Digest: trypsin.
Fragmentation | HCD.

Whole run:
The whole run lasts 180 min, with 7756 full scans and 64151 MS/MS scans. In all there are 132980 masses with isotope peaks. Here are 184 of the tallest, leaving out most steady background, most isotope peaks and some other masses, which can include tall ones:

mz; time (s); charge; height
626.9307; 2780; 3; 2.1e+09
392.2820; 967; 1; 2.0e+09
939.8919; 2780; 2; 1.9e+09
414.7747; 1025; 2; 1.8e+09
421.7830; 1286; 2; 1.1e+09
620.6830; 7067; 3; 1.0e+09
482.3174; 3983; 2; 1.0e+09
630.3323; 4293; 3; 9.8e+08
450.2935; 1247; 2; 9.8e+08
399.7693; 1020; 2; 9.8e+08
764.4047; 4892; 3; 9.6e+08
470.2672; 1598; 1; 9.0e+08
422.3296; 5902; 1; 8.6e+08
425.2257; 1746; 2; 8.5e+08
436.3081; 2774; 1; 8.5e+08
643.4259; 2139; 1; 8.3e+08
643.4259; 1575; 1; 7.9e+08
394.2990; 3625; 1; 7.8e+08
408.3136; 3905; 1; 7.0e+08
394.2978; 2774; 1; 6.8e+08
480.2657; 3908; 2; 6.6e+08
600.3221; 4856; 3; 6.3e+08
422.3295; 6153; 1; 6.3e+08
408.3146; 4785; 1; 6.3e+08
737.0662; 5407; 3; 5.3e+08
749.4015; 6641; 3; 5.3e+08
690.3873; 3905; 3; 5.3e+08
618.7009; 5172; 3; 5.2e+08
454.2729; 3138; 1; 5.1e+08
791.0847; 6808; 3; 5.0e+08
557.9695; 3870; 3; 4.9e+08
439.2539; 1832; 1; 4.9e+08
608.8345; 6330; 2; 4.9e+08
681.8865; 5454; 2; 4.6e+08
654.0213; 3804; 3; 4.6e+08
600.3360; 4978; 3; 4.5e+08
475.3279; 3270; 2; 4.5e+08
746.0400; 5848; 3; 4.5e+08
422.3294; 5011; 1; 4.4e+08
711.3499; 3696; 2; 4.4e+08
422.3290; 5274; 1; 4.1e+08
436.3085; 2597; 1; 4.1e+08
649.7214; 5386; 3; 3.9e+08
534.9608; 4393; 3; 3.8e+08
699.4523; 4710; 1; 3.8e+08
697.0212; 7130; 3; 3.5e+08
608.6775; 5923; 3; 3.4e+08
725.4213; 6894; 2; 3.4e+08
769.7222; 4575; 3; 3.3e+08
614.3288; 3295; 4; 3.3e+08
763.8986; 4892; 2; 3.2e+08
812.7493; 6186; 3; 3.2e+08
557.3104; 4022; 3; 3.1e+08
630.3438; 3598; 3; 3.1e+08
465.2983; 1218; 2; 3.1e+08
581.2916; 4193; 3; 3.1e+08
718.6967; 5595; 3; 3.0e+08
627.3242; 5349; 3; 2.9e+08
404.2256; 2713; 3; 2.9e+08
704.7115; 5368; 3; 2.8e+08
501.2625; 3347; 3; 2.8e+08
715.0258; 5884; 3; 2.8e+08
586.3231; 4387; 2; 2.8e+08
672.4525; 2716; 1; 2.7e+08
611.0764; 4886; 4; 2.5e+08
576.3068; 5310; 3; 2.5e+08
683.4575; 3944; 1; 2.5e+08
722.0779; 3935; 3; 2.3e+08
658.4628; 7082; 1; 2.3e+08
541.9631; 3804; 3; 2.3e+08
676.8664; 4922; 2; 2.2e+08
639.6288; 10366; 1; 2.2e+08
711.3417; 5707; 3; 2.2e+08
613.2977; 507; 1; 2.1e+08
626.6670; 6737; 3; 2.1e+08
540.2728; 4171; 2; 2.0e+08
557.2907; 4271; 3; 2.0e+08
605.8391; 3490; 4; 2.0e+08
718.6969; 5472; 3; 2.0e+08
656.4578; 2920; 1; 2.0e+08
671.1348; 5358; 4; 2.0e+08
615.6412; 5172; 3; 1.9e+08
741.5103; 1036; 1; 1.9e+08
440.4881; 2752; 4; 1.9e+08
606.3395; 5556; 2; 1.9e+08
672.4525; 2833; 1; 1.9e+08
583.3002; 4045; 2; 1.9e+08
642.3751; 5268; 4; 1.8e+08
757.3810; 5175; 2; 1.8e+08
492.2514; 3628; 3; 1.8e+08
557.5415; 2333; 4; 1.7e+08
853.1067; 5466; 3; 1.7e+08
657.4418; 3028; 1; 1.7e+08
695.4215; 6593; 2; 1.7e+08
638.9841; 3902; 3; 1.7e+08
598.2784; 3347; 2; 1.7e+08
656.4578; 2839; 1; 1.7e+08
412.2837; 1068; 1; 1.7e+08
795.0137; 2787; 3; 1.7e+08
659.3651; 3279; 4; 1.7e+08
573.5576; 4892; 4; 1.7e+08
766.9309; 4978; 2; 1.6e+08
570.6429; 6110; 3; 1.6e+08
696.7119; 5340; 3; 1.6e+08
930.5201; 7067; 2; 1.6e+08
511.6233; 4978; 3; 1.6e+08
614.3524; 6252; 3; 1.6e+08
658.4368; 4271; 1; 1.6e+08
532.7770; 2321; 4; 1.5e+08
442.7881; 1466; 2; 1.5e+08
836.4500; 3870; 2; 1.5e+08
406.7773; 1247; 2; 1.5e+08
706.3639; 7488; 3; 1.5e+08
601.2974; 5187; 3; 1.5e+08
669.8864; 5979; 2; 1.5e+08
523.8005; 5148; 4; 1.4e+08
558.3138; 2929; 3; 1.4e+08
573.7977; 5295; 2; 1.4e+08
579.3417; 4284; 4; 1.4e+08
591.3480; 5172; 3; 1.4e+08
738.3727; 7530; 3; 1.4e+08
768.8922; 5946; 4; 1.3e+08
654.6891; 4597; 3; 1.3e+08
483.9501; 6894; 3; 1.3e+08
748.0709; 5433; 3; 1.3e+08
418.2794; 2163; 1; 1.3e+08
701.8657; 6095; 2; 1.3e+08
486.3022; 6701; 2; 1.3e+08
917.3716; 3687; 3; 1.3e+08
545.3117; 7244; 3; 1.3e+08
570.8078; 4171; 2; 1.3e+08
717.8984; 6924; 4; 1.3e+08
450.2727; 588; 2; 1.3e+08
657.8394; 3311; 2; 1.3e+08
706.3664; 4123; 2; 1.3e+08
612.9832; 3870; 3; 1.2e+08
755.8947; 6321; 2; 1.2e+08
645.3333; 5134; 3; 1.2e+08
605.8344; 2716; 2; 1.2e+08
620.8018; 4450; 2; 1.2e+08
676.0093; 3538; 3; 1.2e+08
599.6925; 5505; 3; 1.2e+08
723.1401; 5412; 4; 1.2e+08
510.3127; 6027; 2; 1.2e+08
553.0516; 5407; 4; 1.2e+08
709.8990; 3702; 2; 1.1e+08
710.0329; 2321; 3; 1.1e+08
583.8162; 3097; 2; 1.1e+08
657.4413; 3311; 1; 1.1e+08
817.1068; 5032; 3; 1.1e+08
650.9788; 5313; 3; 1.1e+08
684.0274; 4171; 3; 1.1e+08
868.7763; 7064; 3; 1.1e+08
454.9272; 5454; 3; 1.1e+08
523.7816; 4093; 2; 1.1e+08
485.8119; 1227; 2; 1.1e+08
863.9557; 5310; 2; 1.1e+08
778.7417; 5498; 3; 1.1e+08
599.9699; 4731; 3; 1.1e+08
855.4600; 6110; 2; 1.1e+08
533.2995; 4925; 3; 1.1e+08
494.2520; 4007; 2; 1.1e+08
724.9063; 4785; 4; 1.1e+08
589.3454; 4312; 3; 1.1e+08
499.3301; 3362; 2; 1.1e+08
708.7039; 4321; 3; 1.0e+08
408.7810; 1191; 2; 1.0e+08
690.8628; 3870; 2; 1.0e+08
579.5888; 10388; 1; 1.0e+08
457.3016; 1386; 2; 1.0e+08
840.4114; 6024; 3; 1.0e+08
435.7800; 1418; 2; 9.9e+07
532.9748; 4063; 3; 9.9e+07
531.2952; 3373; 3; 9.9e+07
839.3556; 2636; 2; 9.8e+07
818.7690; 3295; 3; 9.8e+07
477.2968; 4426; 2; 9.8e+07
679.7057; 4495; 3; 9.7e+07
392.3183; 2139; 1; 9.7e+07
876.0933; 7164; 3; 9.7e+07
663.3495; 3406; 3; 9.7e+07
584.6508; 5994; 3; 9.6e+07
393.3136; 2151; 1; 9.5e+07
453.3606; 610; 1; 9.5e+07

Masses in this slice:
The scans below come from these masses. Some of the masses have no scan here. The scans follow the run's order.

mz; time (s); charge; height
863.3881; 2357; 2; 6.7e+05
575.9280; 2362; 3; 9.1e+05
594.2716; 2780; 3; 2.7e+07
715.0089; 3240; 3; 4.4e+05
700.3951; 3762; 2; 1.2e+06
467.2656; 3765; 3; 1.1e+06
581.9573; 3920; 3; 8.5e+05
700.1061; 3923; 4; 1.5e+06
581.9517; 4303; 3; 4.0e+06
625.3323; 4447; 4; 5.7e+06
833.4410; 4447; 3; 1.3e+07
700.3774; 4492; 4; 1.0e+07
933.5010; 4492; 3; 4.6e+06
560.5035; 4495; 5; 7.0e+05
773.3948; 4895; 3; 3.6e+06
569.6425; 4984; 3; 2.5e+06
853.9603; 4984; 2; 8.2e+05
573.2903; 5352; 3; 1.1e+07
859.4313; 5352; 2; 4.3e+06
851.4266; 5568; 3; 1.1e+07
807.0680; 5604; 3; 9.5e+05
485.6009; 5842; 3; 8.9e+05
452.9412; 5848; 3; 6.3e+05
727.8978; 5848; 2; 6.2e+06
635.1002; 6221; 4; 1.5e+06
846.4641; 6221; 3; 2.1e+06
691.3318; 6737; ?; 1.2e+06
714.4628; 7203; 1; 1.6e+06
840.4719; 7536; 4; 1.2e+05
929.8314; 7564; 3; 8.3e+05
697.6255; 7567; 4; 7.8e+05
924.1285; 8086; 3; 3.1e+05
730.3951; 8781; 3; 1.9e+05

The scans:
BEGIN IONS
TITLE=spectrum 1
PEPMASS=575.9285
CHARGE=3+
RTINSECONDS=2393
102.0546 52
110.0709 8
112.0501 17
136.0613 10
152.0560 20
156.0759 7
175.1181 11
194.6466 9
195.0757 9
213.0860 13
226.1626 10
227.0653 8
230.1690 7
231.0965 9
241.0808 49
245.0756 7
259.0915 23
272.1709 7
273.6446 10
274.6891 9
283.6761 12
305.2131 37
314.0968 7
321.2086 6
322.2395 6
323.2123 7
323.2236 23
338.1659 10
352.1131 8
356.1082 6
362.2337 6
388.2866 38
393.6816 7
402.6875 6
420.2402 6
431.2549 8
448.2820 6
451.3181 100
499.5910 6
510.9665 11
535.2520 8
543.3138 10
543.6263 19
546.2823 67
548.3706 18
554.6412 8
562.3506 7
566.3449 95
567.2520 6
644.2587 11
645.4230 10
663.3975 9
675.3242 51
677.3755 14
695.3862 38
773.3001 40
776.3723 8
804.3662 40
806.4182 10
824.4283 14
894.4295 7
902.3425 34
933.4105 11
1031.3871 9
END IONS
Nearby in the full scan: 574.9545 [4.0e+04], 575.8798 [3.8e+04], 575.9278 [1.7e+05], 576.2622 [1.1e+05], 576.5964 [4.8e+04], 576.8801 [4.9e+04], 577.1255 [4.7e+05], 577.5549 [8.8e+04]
Peaks accounted for:
y_1	451.3181
y_2	566.3449
b_3-H3PO4	546.2823
immonium E	102.0546
b_4-H3PO4	675.3242
internal EE-H2O	241.0808
b_4	773.3001
b_5-H3PO4	804.3662
y_3	695.3862
tag ion	305.2131
b_5	902.3425
internal EE	259.0915
y_4	824.4283
y_3-H2O	677.3755
y_2(2+)	283.6761
b_3	644.2587
b_6-H3PO4	933.4105
y_1(2+)	226.1626
y_4-H2O	806.4182
b_6	1031.3871
internal EE-CO	231.0965
b_2-H3PO4	431.2549
internal DE-H2O	227.0653
internal DE	245.0756
b_1	362.2337
Peptide: (+304.21)-GS(+79.97)DEEEEDK(+304.21) - secure

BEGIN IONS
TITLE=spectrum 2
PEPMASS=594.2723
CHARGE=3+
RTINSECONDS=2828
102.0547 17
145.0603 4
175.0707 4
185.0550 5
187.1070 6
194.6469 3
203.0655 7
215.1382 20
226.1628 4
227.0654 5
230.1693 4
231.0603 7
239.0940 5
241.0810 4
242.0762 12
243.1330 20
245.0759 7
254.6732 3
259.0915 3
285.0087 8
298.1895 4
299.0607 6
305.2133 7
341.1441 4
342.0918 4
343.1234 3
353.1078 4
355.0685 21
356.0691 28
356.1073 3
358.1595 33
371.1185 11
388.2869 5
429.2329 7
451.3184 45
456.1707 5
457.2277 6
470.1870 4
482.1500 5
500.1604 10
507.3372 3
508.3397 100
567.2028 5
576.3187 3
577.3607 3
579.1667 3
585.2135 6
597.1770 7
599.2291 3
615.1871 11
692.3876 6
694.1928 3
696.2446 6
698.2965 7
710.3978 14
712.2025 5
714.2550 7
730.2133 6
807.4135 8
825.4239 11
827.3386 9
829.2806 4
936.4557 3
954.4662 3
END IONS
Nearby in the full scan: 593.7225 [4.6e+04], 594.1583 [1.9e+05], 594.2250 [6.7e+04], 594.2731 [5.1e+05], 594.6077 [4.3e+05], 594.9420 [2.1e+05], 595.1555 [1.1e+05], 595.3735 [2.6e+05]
Peaks accounted for: no assignments
Peptide: unknown

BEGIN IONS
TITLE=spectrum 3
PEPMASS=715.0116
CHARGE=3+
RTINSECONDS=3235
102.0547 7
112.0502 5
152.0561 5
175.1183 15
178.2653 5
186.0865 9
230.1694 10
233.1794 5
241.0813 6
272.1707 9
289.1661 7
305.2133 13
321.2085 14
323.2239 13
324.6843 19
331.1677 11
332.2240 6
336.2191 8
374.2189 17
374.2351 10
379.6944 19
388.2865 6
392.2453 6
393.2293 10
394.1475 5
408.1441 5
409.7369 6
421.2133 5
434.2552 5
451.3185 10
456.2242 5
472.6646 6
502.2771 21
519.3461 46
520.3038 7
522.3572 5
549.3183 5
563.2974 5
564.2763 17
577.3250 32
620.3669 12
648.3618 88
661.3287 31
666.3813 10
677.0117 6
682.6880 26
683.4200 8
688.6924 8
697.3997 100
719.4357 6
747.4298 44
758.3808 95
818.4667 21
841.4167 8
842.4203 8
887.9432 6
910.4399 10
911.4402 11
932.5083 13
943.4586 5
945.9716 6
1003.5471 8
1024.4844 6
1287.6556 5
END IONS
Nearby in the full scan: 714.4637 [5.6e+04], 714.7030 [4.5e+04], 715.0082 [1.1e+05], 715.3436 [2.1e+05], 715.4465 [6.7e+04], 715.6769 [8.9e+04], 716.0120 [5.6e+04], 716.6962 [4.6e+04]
Peaks accounted for:
y_6	758.3808
b_4	648.3618
b_5	747.4298
b_3	577.3250
y_5	661.3287
b_6	818.4667
y_6(2+)	379.6944
y_4	564.2763
y_1	175.1183
tag ion	305.2133
b_7	932.5083
a_4	620.3669
y_5(2+)	331.1677
internal QG	186.0865
b_8	1003.5471
y_7-H3PO4 isotope	842.4203
y_7-H3PO4	841.4167
immonium E	102.0547
b_2	520.3038
a_5	719.4357
b_1	392.2453
b_11-H3PO4	1287.6556
y_7-H3PO4(2+)	421.2133
Peptide: (+304.21)-SQGAVANANST(+79.97)PPPYER - probable; or (+304.21)-SQGAVANANS(+79.97)TPPPYER - outside chance

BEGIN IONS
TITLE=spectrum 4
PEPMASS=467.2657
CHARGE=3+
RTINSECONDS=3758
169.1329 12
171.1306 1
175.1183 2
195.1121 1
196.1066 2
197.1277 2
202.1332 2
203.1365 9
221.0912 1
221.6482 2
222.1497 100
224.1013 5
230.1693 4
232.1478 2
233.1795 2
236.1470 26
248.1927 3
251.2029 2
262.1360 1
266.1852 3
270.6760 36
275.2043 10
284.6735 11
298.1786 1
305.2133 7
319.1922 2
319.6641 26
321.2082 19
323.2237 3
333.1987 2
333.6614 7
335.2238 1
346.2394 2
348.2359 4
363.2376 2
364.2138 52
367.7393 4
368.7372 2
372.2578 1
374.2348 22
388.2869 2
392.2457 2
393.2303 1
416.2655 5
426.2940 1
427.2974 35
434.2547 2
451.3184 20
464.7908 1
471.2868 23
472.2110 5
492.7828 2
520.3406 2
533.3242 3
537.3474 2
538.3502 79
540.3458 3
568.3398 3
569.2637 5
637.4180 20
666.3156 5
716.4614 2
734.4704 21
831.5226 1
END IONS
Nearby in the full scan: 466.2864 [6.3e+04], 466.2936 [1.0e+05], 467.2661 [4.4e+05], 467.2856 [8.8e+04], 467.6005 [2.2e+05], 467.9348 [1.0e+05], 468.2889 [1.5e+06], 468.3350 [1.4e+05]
Peaks accounted for:
y_2	538.3502
b_2-H3PO4	471.2868
y_4	734.4704
y_3	637.4180
y_1	451.3184
tag ion	305.2133
b_1	472.2110
y_5(2+)	416.2655
b_3	666.3156
b_2	569.2637
y_4(2+)	367.7393
b_3-H3PO4	568.3398
y_4-H2O	716.4614
y_2-H2O	520.3406
y_6(2+)	464.7908
y_5	831.5226
Peptide: (+304.21)-S(+79.97)PPPVSK(+304.21) - secure

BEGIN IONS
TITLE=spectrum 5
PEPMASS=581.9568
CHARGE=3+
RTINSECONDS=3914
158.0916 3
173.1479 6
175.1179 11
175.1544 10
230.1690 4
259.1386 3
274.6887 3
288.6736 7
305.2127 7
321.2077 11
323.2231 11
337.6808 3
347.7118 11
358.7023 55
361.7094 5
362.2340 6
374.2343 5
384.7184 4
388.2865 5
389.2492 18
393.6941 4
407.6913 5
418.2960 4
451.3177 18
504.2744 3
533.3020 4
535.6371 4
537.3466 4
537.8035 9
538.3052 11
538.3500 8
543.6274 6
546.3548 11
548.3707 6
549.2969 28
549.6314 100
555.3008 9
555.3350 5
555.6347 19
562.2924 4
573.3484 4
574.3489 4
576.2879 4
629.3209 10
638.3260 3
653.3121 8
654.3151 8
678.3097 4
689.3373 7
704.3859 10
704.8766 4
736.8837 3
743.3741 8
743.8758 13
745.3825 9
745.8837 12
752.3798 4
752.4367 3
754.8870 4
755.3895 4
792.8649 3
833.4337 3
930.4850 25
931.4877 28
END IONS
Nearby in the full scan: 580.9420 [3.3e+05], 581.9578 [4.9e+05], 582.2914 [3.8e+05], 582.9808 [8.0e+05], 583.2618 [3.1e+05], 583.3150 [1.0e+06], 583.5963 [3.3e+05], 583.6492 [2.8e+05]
Peaks accounted for:
b_4-H3PO4(2+)	358.7023
precursor-H3PO4(3+)	549.2969
y_8 isotope	931.4877
y_8	930.4850
y_3	389.2492
y_1	175.1179
y_6	704.3859
b_9-H3PO4(2+)	629.3209
tag ion	305.2127
b_2(2+)	288.6736
b_4(2+)	407.6913
b_9(2+)	678.3097
y_1-NH3	158.0916
y_7	833.4337
y_4	504.2744
y_2-NH3	259.1386
Peptide: (+304.21)-DRAS(+79.97)PESLDLTR - secure

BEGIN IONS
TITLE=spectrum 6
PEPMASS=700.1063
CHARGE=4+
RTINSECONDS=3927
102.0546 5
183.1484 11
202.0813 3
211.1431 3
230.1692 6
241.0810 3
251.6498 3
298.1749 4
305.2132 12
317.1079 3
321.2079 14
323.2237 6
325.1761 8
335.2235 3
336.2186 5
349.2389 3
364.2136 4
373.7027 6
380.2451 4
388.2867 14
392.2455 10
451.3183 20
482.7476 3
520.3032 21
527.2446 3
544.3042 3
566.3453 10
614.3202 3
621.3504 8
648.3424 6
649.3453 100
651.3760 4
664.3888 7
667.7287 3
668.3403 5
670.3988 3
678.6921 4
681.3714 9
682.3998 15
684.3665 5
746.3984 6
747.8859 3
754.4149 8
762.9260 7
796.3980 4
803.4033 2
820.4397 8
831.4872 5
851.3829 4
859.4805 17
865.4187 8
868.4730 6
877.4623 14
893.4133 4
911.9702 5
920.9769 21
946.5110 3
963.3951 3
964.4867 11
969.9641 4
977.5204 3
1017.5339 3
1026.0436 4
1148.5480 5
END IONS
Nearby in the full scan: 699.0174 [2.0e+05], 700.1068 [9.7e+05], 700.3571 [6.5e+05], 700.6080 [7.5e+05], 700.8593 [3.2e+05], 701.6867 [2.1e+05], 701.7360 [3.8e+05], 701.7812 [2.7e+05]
Peaks accounted for:
b_3	649.3453
b_2	520.3032
y_11-H3PO4(2+)	920.9769
y_1	451.3183
b_5	859.4805
y_10-H3PO4(2+)	877.4623
tag ion	305.2132
y_6-H3PO4	964.4867
internal PI-CO	183.1484
y_2	566.3453
b_1	392.2455
y_3	681.3714
a_3	621.3504
y_9-H3PO4(2+)	820.4397
y_5-H3PO4	865.4187
y_8-H3PO4(2+)	762.9260
b_10(2+)	868.4730
b_4	746.3984
a_5	831.4872
immonium E	102.0546
y_13-H3PO4(2+)	1026.0436
y_4	796.3980
internal PIS	298.1749
y_11(2+)	969.9641
internal PI	211.1431
y_12-H3PO4(2+)	977.5204
y_6-H3PO4(2+)	482.7476
internal SND	317.1079
y_7(2+)	747.8859
y_5	963.3951
internal PISND	527.2446
b_6	946.5110
internal SN	202.0813
y_8-NH3(2+)	803.4033
Peptide: (+304.21)-SQEPISNDQK(+304.21)VS(+79.97)DDDK(+304.21) - secure

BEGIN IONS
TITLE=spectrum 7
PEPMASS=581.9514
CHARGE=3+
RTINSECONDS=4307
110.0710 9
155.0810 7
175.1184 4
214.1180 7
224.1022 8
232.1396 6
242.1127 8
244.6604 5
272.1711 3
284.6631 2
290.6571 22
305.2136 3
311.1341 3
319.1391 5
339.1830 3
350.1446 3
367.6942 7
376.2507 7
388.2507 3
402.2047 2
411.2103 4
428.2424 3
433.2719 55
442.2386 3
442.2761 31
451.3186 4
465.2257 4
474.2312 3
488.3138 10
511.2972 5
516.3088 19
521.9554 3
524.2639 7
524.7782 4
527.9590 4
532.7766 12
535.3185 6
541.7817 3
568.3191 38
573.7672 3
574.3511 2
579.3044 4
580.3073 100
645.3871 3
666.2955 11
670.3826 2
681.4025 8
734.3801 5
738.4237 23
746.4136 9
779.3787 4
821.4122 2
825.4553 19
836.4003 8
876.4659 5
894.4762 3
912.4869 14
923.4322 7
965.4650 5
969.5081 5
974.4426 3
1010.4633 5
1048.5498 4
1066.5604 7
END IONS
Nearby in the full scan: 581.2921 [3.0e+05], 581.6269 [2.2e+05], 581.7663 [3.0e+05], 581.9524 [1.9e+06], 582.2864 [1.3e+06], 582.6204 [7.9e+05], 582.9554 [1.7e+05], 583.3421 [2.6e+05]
Peaks accounted for:
b_3	580.3073
b_2	433.2719
y_6-H3PO4	568.3191
y_4	442.2761
y_8-H3PO4	738.4237
b_3-CH4SO	516.3088
y_9-H3PO4	825.4553
y_10-H3PO4	912.4869
y_6	666.2955
y_7-H3PO4	681.4025
internal PGS	242.1127
internal PGS-H2O	224.1022
y_8	836.4003
y_12-H3PO4	1066.5604
y_9	923.4322
b_1	376.2507
internal PG	155.0810
y_2	232.1396
y_11-H3PO4	969.5081
y_10	1010.4633
b_5	734.3801
y_5-H3PO4	511.2972
b_8	965.4650
y_1	175.1184
y_7	779.3787
y_12-H2O(2+)	573.7672
tag ion	305.2136
y_6-H3PO4(2+)	284.6631
b_6	821.4122
b_5-CH4SO	670.3826
Peptide: (+304.21)-AGM(+15.99)PGSSGLGS(+79.97)PLGR - secure

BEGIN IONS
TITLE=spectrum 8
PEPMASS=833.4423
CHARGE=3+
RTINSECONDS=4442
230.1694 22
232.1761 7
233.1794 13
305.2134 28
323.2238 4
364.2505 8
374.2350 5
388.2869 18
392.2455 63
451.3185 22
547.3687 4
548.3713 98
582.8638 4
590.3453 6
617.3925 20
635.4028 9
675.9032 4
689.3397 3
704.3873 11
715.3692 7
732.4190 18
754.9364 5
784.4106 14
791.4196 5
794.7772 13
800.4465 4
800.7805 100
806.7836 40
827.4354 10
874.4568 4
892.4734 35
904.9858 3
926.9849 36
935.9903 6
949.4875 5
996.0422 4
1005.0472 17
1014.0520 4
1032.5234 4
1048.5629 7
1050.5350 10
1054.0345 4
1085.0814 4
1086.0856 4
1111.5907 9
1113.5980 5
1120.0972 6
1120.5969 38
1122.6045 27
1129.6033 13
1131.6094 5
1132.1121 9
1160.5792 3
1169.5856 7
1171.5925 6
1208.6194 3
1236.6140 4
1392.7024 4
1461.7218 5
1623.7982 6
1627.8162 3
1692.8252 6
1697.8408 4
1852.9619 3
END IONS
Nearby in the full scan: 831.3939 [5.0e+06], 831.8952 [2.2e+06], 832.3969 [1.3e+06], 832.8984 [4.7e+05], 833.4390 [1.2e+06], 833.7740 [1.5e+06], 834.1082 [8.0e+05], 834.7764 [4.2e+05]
Peaks accounted for:
precursor-H3PO4(3+)	800.7805
y_2	548.3713
b_1	392.2455
b_12-H3PO4(2+)	926.9849
b_6	892.4734
tag ion	305.2134
y_1	451.3185
y_3-H3PO4	617.3925
y_4-H3PO4	732.4190
y_13-H3PO4(2+)	1005.0472
b_4	704.3873
precursor-H2O(3+)	827.4354
b_8	1050.5350
a_1	364.2505
y_3	715.3692
b_3	590.3453
b_7	949.4875
b_5	791.4196
y_8-H3PO4(2+)	754.9364
y_13(2+)	1054.0345
y_5-H3PO4(2+)	582.8638
b_9	1236.6140
b_8-H2O	1032.5234
y_6-H3PO4(2+)	675.9032
b_6-H2O	874.4568
b_12-H3PO4	1852.9619
a_9	1208.6194
Peptide: (+304.21)-SPTNSTGTWK(+304.21)DS(+79.97)PK(+304.21) - secure

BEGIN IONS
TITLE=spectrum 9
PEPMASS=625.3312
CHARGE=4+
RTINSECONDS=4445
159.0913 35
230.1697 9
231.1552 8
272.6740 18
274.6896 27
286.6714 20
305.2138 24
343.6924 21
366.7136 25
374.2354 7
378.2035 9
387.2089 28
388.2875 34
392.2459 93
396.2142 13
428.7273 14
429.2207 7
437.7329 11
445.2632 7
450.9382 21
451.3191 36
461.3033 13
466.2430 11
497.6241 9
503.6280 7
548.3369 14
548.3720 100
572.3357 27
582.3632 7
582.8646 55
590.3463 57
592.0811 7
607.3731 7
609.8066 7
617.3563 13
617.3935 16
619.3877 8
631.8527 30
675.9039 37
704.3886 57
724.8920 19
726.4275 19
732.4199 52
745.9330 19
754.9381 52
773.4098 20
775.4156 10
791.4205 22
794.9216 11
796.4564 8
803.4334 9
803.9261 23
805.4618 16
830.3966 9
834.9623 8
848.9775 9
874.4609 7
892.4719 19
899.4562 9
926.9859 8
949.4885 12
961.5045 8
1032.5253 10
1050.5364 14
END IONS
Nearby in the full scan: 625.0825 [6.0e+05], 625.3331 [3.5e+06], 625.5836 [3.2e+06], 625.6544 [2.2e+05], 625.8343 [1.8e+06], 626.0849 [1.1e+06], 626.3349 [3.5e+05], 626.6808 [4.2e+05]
Same neutral mass as scan 8, at another charge and at about the same time. Shared peaks include that scan's b_3, b_4, b_5, b_6, b_7, b_8, y_1 and y_2.
Peaks accounted for:
y_2	548.3720
b_1	392.2459
b_4	704.3886
b_3	590.3463
y_5-H3PO4(2+)	582.8646
y_4-H3PO4	732.4199
y_8-H3PO4(2+)	754.9381
y_6-H3PO4(2+)	675.9039
y_1	451.3191
immonium W	159.0913
y_5(2+)	631.8527
y_2(2+)	274.6896
b_3-H2O	572.3357
y_4-H3PO4(2+)	366.7136
tag ion	305.2138
y_8(2+)	803.9261
b_5	791.4205
b_5-H2O	773.4098
y_6(2+)	724.8920
y_7-H3PO4(2+)	726.4275
b_6	892.4719
y_9-H3PO4(2+)	805.4618
y_3-H3PO4	617.3935
internal K(+304.21)D	548.3369
b_8	1050.5364
a_2	461.3033
b_7	949.4885
y_8-H2O(2+)	794.9216
y_7(2+)	775.4156
b_8-H2O	1032.5253
y_4	830.3966
y_10-H3PO4(2+)	848.9775
b_12-H3PO4(2+)	926.9859
b_10(2+)	834.9623
internal WK(+304.21)	619.3877
b_6-H2O	874.4609
Peptide: (+304.21)-SPTNSTGTWK(+304.21)DS(+79.97)PK(+304.21) - secure

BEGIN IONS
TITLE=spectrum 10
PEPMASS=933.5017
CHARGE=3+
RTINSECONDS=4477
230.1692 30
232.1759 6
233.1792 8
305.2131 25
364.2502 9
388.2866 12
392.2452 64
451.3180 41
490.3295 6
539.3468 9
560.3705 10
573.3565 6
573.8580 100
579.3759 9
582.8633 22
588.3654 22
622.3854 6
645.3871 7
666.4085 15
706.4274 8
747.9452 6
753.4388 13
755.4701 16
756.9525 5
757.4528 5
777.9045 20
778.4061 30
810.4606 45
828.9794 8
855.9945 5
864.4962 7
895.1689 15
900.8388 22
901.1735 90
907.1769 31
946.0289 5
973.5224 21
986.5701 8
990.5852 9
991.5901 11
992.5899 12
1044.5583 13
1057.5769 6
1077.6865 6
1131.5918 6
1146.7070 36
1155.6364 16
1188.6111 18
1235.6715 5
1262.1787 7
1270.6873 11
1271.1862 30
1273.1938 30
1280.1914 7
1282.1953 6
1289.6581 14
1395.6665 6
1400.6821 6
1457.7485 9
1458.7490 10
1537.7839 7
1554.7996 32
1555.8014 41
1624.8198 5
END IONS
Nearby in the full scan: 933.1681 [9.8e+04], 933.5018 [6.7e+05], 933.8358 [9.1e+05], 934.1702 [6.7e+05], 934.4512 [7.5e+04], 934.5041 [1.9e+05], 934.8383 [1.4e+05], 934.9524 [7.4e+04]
Peaks accounted for:
b_6-H3PO4(2+)	573.8580
b_1	392.2452
y_5	810.4606
y_13 isotope	1555.8014
y_1	451.3180
b_6-H3PO4	1146.7070
y_13	1554.7996
y_13(2+) isotope	778.4061
tag ion	305.2131
b_3	588.3654
precursor-H3PO4(3+)	900.8388
y_6	973.5224
y_13(2+)	777.9045
y_9	1188.6111
y_3	666.4085
y_10	1289.6581
y_4	753.4388
y_7	1044.5583
y_12 isotope	1458.7490
a_3	560.3705
b_5(2+)	539.3468
y_2	579.3759
y_12	1457.7485
a_1	364.2502
b_9-H3PO4(2+)	706.4274
b_12-H3PO4(2+)	828.9794
b_13-H3PO4(2+)	864.4962
b_4	645.3871
y_13-NH3	1537.7839
internal GK(+304.21)	490.3295
y_8	1131.5918
b_7-H3PO4(2+)	622.3854
b_5	1077.6865
b_10-H3PO4(2+) isotope	757.4528
b_10-H3PO4(2+)	756.9525
b_14-H3PO4(2+)	946.0289
Peptide: (+304.21)-SPVGK(+304.21)S(+79.97)PPATGSAYGSSQK(+304.21) - secure

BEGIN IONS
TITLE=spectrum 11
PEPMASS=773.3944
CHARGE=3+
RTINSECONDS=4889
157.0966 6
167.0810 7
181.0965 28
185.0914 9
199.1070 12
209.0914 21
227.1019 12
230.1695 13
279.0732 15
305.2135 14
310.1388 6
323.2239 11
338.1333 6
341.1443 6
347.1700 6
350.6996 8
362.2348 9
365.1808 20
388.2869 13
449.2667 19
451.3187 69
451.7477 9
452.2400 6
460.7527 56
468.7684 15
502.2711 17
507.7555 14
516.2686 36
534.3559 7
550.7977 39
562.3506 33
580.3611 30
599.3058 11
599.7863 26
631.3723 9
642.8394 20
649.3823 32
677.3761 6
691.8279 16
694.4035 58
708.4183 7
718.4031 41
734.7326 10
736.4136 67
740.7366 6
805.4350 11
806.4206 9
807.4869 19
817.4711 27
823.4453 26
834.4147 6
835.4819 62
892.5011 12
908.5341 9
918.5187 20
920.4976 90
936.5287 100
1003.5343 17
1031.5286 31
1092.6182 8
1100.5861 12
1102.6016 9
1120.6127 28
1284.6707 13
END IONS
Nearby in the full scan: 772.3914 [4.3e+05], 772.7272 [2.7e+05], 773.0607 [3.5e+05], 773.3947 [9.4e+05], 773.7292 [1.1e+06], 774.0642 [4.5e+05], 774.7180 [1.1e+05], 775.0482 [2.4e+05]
Peaks accounted for:
b_7	936.5287
y_5	920.4976
y_1	451.3187
b_5	736.4136
b_6	835.4819
y_3	694.4035
y_5(2+)	460.7527
b_5-H2O	718.4031
y_7-H3PO4(2+)	550.7977
b_3	562.3506
b_4	649.3823
y_2	580.3611
b_9	1120.6127
internal TP-H2O	181.0965
b_6-H2O	817.4711
y_7(2+)	599.7863
y_4	823.4453
internal PE-H2O	209.0914
b_7-H2O	918.5187
y_9-H3PO4(2+)	642.8394
b_2	449.2667
a_6	807.4869
y_6-H3PO4	1003.5343
y_6-H3PO4(2+)	502.2711
y_9(2+)	691.8279
internal PT(+79.97)	279.0732
tag ion	305.2135
y_9-H3PO4	1284.6707
internal PE	227.1019
y_7-H3PO4	1100.5861
internal TP	199.1070
y_4-H2O	805.4350
b_4-H2O	631.3723
a_7	908.5341
y_5-H2O(2+)	451.7477
internal PS	185.0914
b_1	362.2348
y_4-NH3	806.4206
b_9-H2O	1102.6016
a_9	1092.6182
a_5	708.4183
internal PS-H2O	167.0810
a_3	534.3559
precursor-H3PO4(3+)	740.7366
internal PEN	341.1443
y_5-NH3(2+)	452.2400
y_3-NH3	677.3761
internal PS-CO	157.0966
Peptide: (+304.21)-GSLSSVTPSPT(+79.97)PENEK(+304.21) - secure

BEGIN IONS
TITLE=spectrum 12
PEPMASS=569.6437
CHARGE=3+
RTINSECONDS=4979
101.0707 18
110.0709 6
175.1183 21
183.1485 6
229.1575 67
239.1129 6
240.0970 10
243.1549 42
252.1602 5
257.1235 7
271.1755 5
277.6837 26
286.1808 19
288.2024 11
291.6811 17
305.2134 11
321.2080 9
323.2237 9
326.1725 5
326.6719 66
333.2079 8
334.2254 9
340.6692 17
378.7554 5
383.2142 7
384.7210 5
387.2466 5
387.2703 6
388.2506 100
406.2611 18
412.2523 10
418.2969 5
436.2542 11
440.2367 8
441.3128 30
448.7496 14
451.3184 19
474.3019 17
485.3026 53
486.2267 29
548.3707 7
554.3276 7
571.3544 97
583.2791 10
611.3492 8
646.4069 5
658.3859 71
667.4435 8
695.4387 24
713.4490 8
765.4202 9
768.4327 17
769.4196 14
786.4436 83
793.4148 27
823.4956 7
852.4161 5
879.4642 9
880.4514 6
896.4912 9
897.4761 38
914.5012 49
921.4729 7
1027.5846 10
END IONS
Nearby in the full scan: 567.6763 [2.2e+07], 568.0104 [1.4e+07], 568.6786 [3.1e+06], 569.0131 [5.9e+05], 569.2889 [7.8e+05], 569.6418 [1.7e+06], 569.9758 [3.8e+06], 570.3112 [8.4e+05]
Peaks accounted for:
y_5	571.3544
y_7	786.4436
y_6	658.3859
b_2-H3PO4	485.3026
y_8	914.5012
y_8-NH3	897.4761
b_1	486.2267
b_4	793.4148
b_4-H3PO4	695.4387
y_1	175.1183
y_5(2+)	286.1808
immonium Q	101.0707
y_4	474.3019
y_7-H2O	768.4327
y_8-H2O(2+)	448.7496
y_7-NH3	769.4196
y_2	288.2024
tag ion	305.2134
internal PPLQ	436.2542
b_2	583.2791
y_9	1027.5846
a_4	765.4202
y_8-H2O	896.4912
y_11(2+)	611.3492
b_5	921.4729
y_5-NH3	554.3276
b_5-H3PO4	823.4956
internal QQ	257.1235
y_3	387.2703
y_7-H2O(2+)	384.7210
y_2-NH3	271.1755
Peptide: (+304.21)-T(+79.97)PPLQQSPSVIR - secure

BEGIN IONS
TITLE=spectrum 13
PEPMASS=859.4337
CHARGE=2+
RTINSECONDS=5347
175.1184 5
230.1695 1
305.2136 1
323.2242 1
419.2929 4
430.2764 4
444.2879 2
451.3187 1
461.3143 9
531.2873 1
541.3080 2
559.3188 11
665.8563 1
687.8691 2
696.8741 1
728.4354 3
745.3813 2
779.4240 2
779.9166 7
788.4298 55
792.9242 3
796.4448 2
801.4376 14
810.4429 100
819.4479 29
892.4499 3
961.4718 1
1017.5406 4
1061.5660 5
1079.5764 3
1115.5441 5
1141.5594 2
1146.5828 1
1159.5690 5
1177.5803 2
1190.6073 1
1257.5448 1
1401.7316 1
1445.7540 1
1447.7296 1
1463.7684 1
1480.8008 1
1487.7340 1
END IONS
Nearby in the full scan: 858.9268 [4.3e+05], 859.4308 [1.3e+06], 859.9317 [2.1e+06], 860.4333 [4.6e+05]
Peaks accounted for:
precursor-H3PO4(2+)	810.4429
y_5	559.3188
b_1	461.3143
y_1	175.1184
b_7-H3PO4	1061.5660
y_4	430.2764
y_8	892.4499
b_4-H3PO4	728.4354
y_5-H2O	541.3080
b_10-H3PO4(2+)	687.8691
y_7	745.3813
b_8-H3PO4	1190.6073
b_11-H3PO4	1445.7540
y_9-H3PO4	961.4718
tag ion	305.2136
b_7-H3PO4(2+)	531.2873
y_11	1257.5448
Peptide: (+304.21)-RPTS(+79.97)FADELAAR - probable; or (+304.21)-RPT(+79.97)SFADELAAR - outside chance

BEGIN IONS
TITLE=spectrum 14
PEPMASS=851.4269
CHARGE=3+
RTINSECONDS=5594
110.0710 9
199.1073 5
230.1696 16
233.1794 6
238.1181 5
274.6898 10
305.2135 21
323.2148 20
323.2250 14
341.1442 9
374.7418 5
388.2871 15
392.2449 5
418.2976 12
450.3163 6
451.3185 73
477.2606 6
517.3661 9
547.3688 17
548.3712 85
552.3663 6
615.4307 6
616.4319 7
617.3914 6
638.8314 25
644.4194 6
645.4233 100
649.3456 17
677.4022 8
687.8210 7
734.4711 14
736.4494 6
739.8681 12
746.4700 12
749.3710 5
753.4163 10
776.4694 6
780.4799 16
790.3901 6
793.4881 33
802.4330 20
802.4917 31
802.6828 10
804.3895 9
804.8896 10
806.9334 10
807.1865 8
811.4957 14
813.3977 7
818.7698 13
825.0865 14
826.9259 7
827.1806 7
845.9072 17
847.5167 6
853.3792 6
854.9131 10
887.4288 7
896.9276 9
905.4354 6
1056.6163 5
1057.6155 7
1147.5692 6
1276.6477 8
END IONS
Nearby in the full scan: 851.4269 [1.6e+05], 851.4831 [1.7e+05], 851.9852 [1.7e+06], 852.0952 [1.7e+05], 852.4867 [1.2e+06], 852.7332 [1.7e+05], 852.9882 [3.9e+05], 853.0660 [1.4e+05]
Peaks accounted for: no assignments
Peptide: no peptide assigned

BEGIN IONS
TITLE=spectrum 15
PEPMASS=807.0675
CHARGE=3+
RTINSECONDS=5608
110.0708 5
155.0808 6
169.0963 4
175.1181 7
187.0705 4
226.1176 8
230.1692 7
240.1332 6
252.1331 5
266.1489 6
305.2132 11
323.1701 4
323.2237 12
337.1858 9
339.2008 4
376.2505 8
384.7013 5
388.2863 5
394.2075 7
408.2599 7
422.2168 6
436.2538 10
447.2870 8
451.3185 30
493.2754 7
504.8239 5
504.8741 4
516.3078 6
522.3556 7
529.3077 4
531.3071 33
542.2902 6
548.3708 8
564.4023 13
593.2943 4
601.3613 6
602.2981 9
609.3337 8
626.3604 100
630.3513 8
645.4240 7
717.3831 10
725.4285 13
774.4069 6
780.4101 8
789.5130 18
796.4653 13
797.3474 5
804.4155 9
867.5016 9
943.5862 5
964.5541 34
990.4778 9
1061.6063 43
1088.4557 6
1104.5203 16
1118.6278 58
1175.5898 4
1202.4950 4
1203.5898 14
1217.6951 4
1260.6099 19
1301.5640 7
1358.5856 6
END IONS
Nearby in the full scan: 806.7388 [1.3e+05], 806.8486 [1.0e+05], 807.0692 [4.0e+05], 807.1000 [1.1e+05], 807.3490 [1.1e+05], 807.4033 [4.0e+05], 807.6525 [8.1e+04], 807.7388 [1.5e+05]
Peaks accounted for:
y_6	626.3604
y_12	1118.6278
y_11	1061.6063
y_10	964.5541
y_11(2+)	531.3071
b_12-H3PO4	1260.6099
b_10-H3PO4	1104.5203
b_11-H3PO4	1203.5898
y_7	725.4285
y_8	796.4653
tag ion	305.2132
internal PPAAV	436.2538
b_6-H3PO4	717.3831
internal PPAA	337.1858
b_7-H3PO4	804.4155
y_9	867.5016
b_9-H3PO4	990.4778
y_6-NH3	609.3337
b_1	376.2505
b_5-H3PO4	630.3513
b_2	447.2870
internal PAAVPG	493.2754
y_1	175.1181
b_11	1301.5640
internal PAA	240.1332
internal GP	155.0808
b_12	1358.5856
precursor-H3PO4(3+)	774.4069
b_3-H3PO4	516.3078
internal PPA	266.1489
b_9	1088.4557
internal GPP	252.1331
b_6-H2O	797.3474
y_5	529.3077
b_10	1202.4950
internal GPPA	323.1701
internal PA	169.0963
internal GE	187.0705
internal PAAV	339.2008
y_13	1217.6951
Peptide: (+304.21)-AAS(+79.97)GGSSGENVGPPAAVPGPLSR - probable

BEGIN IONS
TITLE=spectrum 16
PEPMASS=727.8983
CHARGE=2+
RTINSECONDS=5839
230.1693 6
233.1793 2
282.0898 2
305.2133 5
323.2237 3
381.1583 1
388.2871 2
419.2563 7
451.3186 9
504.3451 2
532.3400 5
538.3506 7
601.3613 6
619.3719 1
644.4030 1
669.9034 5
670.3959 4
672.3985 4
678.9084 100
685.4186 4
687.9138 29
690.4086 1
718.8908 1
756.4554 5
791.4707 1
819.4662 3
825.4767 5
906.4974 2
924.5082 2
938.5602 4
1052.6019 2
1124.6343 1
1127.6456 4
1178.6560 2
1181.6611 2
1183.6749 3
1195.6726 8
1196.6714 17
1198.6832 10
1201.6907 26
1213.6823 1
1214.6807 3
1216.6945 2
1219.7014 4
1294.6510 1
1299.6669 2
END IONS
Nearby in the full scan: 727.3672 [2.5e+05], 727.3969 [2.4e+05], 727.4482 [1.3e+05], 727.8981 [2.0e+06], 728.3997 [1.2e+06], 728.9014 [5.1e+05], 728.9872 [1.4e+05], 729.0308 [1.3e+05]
Peaks accounted for:
precursor-H3PO4(2+)	678.9084
y_1	451.3186
b_1	419.2563
y_2	538.3506
b_3-H3PO4	601.3613
b_2	532.3400
y_4	756.4554
tag ion	305.2133
y_5-H3PO4	825.4767
y_6-H3PO4	938.5602
y_3	685.4186
b_4-H3PO4	672.3985
b_5-H3PO4	819.4662
b_6-H3PO4	906.4974
a_2	504.3451
precursor-H2O(2+)	718.8908
Peptide: (+304.21)-NLS(+79.97)AFSK(+304.21) - secure

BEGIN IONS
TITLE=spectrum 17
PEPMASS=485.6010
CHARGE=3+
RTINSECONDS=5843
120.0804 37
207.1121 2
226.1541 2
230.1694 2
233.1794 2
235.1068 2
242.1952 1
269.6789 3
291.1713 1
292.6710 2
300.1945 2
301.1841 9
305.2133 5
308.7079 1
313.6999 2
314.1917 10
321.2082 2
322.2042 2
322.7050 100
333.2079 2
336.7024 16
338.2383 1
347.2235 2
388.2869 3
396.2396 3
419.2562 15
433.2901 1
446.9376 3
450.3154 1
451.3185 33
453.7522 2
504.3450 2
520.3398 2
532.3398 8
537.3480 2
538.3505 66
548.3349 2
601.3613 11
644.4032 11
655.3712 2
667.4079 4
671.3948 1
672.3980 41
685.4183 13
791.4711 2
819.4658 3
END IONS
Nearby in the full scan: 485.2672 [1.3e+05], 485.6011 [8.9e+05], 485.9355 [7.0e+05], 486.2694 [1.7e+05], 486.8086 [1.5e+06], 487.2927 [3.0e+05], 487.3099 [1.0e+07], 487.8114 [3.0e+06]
The same neutral mass as scan 16, in a different charge state and at about the same time. The peaks in common include that scan's b_1, b_2, y_1, y_2 and y_3.
Peaks accounted for:
y_2	538.3505
b_4-H3PO4	672.3980
immonium F	120.0804
y_1	451.3185
b_1	419.2562
y_3	685.4183
b_3-H3PO4	601.3613
b_2	532.3398
tag ion	305.2133
y_3-H2O	667.4079
b_5-H3PO4	819.4658
y_2(2+)	269.6789
y_2-H2O	520.3398
internal FS-CO	207.1121
internal FS	235.1068
a_2	504.3450
Peptide: (+304.21)-NLS(+79.97)AFSK(+304.21) - secure

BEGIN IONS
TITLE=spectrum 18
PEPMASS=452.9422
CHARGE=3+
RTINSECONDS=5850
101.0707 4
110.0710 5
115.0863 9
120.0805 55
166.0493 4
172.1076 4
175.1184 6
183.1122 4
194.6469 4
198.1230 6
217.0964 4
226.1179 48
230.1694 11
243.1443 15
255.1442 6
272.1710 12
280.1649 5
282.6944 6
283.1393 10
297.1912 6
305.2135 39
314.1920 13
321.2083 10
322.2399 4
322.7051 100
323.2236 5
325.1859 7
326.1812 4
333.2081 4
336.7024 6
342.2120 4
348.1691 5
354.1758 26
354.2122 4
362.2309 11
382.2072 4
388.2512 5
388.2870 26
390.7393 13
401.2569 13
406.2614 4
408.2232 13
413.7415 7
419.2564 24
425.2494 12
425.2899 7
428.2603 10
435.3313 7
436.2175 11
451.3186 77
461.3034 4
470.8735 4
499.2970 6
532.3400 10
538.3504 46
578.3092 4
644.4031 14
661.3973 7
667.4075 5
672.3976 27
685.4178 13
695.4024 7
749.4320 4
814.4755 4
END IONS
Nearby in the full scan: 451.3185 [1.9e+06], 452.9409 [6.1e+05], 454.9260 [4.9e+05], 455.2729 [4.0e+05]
Relative to scan 17, this peptide measures about 97.98 Da lighter. Shared peaks include that scan's b_1, b_2, y_1, y_2 and y_3.
Peaks accounted for:
y_1	451.3186
immonium F	120.0805
y_2	538.3504
tag ion	305.2135
b_4	672.3976
b_1	419.2564
a_4	644.4031
y_3	685.4178
b_2	532.3400
y_3-H2O	667.4075
Peptide: (+304.21)-NLS(-18.01)AFSK(+304.21) - probable

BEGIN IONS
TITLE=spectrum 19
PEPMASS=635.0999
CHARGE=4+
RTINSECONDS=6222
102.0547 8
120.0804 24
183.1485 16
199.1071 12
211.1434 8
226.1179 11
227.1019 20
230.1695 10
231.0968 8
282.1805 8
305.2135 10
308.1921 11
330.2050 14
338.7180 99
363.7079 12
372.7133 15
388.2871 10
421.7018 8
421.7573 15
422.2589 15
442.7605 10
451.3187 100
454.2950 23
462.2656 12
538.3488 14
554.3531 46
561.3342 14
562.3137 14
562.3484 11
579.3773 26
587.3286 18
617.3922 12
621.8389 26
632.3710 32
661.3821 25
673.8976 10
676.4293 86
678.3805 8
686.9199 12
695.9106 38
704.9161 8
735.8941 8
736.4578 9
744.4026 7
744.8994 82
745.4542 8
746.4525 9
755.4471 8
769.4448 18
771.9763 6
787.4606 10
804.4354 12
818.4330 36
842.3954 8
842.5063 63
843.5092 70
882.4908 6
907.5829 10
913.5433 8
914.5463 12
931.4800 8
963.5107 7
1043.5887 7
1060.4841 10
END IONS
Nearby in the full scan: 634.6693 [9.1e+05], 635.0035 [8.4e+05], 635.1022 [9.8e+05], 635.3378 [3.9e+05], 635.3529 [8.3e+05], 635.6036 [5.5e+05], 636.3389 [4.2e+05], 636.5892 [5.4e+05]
Peaks accounted for:
y_1	451.3187
y_3(2+)	338.7180
y_3	676.4293
b_8(2+)	744.8994
b_8-H3PO4(2+)	695.9106
b_9(2+)	818.4330
y_2	579.3773
b_6-H2O(2+)	621.8389
immonium F	120.0804
b_3-H3PO4(2+)	454.2950
internal PE	227.1019
b_5(2+)	587.3286
b_9-H3PO4(2+)	769.4448
y_3-NH3(2+)	330.2050
internal PE-CO	199.1071
y_2-NH3	562.3484
internal PQ	226.1179
y_5-H2O(2+)	442.7605
tag ion	305.2135
b_3-H3PO4	907.5829
y_4-H2O	787.4606
immonium E	102.0547
b_8-H2O(2+)	735.8941
b_11(2+)	931.4800
b_7-H2O(2+)	678.3805
b_11-H3PO4(2+)	882.4908
Peptide: (+304.21)-K(+304.21)TS(+79.97)PASLDFPEPQK(+304.21) - probable; or (+304.21)-K(+304.21)T(+79.97)SPASLDFPEPQK(+304.21) - outside chance

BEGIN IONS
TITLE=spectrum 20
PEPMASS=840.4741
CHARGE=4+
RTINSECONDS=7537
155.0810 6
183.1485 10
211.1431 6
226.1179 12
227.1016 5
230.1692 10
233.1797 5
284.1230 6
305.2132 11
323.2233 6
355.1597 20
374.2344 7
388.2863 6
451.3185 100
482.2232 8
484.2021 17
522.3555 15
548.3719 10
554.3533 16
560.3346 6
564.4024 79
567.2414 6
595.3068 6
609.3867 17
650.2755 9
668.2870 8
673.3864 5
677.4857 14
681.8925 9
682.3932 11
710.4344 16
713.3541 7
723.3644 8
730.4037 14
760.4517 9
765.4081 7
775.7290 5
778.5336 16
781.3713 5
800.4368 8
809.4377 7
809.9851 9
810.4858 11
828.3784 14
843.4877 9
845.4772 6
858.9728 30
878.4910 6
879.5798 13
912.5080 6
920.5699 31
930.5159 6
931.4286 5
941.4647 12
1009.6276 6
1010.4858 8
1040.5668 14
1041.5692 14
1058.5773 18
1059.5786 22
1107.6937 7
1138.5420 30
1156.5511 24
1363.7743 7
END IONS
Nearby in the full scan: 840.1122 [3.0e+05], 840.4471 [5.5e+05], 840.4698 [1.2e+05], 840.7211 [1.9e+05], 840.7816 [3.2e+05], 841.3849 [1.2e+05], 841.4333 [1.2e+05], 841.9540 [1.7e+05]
Peaks accounted for:
y_1	451.3185
y_6	920.5699
b_10(2+)	858.9728
y_3	609.3867
b_5-H3PO4(2+)	554.3533
y_4	710.4344
y_2	522.3555
tag ion	305.2132
b_10-H3PO4(2+) isotope	810.4858
b_10-H3PO4(2+)	809.9851
b_9-H3PO4(2+)	760.4517
internal PTGPE	482.2232
b_9-H2O(2+)	800.4368
b_5-H3PO4	1107.6937
b_9(2+)	809.4377
internal GPE	284.1230
internal PTGPEL	595.3068
Peptide: (+304.21)-SSIK(+304.21)T(+79.97)PESVVPTGPELQPLTSAK(+304.21) - uncertain; or (+304.21)-S(+79.97)SIK(+304.21)TPESVVPTGPELQPLTSAK(+304.21) - outside chance; or (+304.21)-SS(+79.97)IK(+304.21)TPESVVPTGPELQPLTSAK(+304.21) - outside chance

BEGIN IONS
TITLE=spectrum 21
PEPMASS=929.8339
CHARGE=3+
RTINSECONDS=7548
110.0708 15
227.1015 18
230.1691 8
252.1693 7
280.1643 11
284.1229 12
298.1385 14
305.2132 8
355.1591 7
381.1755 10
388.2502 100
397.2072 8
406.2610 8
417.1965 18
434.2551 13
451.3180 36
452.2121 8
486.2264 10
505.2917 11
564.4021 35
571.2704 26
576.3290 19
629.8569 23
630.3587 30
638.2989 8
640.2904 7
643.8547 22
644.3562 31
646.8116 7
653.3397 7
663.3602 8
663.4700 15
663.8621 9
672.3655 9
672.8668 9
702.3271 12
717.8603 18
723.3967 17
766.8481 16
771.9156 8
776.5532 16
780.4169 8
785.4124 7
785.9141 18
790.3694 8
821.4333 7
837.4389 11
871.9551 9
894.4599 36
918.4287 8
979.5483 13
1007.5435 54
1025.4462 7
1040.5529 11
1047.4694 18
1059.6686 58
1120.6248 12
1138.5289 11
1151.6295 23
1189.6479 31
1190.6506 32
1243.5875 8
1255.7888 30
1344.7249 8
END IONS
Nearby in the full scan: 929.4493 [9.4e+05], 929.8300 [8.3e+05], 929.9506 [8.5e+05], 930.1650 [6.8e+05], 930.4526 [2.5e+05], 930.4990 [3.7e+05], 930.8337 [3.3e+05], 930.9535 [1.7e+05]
Peaks accounted for:
y_7	1059.6686
y_1	451.3180
y_2	564.4021
y_9	1255.7888
y_18(2+)	1151.6295
b_10-H3PO4(2+)	717.8603
b_10(2+)	766.8481
y_4	776.5532
immonium H	110.0708
y_3	663.4700
internal PAD	284.1229
b_9(2+)	702.3271
b_7-H3PO4	1040.5529
b_7	1138.5289
b_1	486.2264
b_8(2+)	638.2989
tag ion	305.2132
internal PADL	397.2072
b_6	1025.4462
internal QEP	355.1591
b_9-H3PO4(2+)	653.3397
Peptide: (+304.21)-T(+79.97)PPDTELHQEPVPADLVLK(+304.21) - probable

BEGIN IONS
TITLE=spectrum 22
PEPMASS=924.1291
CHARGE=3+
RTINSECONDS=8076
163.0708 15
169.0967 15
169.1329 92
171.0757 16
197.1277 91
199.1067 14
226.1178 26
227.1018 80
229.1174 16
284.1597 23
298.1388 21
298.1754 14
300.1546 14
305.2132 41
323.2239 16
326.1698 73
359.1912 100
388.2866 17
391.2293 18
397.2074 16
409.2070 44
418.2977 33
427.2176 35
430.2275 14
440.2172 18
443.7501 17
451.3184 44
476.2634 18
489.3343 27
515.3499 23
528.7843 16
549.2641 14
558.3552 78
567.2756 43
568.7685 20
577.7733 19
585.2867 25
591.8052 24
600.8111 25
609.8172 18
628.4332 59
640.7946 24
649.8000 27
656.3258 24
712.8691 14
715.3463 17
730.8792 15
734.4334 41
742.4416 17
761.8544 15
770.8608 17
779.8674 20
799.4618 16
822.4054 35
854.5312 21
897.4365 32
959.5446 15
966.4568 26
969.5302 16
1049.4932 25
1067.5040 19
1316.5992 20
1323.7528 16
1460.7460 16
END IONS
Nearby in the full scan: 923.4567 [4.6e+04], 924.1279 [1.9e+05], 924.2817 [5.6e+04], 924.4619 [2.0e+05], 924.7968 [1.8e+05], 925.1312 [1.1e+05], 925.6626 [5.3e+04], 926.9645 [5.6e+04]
Peaks accounted for:
y_4	359.1912
b_3-H3PO4	558.3552
internal PEV	326.1698
tag ion	305.2132
b_5-H2O	822.4054
internal PEVT	427.2176
b_1	418.2977
b_6	897.4365
b_2	489.3343
b_7-H2O	966.4568
internal PEVTSA	585.2867
b_3	656.3258
internal PVS	284.1597
internal APE	298.1388
b_11	1316.5992
b_8-H2O	1067.5040
b_5-H3PO4	742.4416
internal VAPE	397.2074
b_13-H3PO4	1460.7460
b_6-H3PO4	799.4618
y_2	163.0708
y_5	430.2275
internal GLE	300.1546
Peptide: (+304.21)-LAS(+79.97)PSGSTSSGLEVVAPEVTSAPVSG - probable

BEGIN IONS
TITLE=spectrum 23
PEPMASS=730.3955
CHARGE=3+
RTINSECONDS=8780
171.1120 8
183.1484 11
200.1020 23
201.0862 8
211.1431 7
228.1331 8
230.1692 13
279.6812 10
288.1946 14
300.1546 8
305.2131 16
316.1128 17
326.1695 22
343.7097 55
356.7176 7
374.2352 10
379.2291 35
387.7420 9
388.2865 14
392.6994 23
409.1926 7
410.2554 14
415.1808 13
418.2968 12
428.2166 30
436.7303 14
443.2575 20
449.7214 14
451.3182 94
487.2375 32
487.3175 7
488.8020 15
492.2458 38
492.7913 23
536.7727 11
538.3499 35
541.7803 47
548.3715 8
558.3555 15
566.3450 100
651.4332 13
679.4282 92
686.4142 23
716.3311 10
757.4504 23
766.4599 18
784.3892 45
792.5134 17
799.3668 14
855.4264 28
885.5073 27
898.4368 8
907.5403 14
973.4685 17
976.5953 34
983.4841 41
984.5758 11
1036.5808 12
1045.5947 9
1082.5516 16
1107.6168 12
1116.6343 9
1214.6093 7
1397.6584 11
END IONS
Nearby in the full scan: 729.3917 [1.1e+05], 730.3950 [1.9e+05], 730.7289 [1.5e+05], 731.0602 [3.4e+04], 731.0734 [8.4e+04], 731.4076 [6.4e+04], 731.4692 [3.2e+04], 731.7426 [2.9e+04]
Peaks accounted for:
y_2	566.3450
y_1	451.3182
y_3	679.4282
b_4	784.3892
b_6	983.4841
b_5	855.4264
b_6-H3PO4	885.5073
internal AQ	200.1020
b_5-H3PO4	757.4504
b_4-H3PO4	686.4142
internal AED	316.1128
y_4	792.5134
tag ion	305.2131
b_7	1082.5516
b_3-H3PO4	558.3555
y_5	907.5403
internal VAED	415.1808
b_1	418.2968
y_7	1107.6168
y_6	1036.5808
b_10	1397.6584
b_7-H3PO4	984.5758
internal VA	171.1120
internal VAE	300.1546
internal AE	201.0862
internal QV	228.1331
b_2-H3PO4	487.3175
Peptide: (+304.21)-LS(+79.97)AQAQVAEDILDK(+304.21) - secure

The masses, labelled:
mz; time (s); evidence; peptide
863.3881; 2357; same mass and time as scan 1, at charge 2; (+304.21)-GS(+79.97)DEEEEDK(+304.21)
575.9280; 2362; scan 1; (+304.21)-GS(+79.97)DEEEEDK(+304.21)
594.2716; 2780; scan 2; unlabelled
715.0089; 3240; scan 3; (+304.21)-SQGAVANANST(+79.97)PPPYER (site uncertain)
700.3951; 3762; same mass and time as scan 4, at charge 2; (+304.21)-S(+79.97)PPPVSK(+304.21)
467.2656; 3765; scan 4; (+304.21)-S(+79.97)PPPVSK(+304.21)
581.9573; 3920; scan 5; (+304.21)-DRAS(+79.97)PESLDLTR
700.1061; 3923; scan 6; (+304.21)-SQEPISNDQK(+304.21)VS(+79.97)DDDK(+304.21)
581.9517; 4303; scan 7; (+304.21)-AGM(+15.99)PGSSGLGS(+79.97)PLGR
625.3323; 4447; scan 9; (+304.21)-SPTNSTGTWK(+304.21)DS(+79.97)PK(+304.21)
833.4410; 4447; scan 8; (+304.21)-SPTNSTGTWK(+304.21)DS(+79.97)PK(+304.21)
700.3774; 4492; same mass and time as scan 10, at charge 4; (+304.21)-SPVGK(+304.21)S(+79.97)PPATGSAYGSSQK(+304.21)
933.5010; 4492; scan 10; (+304.21)-SPVGK(+304.21)S(+79.97)PPATGSAYGSSQK(+304.21)
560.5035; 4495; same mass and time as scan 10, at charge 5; (+304.21)-SPVGK(+304.21)S(+79.97)PPATGSAYGSSQK(+304.21)
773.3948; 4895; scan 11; (+304.21)-GSLSSVTPSPT(+79.97)PENEK(+304.21)
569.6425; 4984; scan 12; (+304.21)-T(+79.97)PPLQQSPSVIR
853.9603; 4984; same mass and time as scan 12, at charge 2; (+304.21)-T(+79.97)PPLQQSPSVIR
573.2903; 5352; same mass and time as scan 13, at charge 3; (+304.21)-RPTS(+79.97)FADELAAR (site uncertain)
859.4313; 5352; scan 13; (+304.21)-RPTS(+79.97)FADELAAR (site uncertain)
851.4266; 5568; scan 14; unlabelled
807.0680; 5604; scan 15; (+304.21)-AAS(+79.97)GGSSGENVGPPAAVPGPLSR
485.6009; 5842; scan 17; (+304.21)-NLS(+79.97)AFSK(+304.21)
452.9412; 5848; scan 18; (+304.21)-NLS(-18.01)AFSK(+304.21)
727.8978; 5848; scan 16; (+304.21)-NLS(+79.97)AFSK(+304.21)
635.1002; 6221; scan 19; (+304.21)-K(+304.21)TS(+79.97)PASLDFPEPQK(+304.21) (site uncertain)
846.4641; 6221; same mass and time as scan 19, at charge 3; (+304.21)-K(+304.21)TS(+79.97)PASLDFPEPQK(+304.21) (site uncertain)
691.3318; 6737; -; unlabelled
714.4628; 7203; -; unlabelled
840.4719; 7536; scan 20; (+304.21)-SSIK(+304.21)T(+79.97)PESVVPTGPELQPLTSAK(+304.21) (site uncertain)
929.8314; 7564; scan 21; (+304.21)-T(+79.97)PPDTELHQEPVPADLVLK(+304.21)
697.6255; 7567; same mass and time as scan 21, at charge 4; (+304.21)-T(+79.97)PPDTELHQEPVPADLVLK(+304.21)
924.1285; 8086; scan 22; (+304.21)-LAS(+79.97)PSGSTSSGLEVVAPEVTSAPVSG
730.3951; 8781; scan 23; (+304.21)-LS(+79.97)AQAQVAEDILDK(+304.21)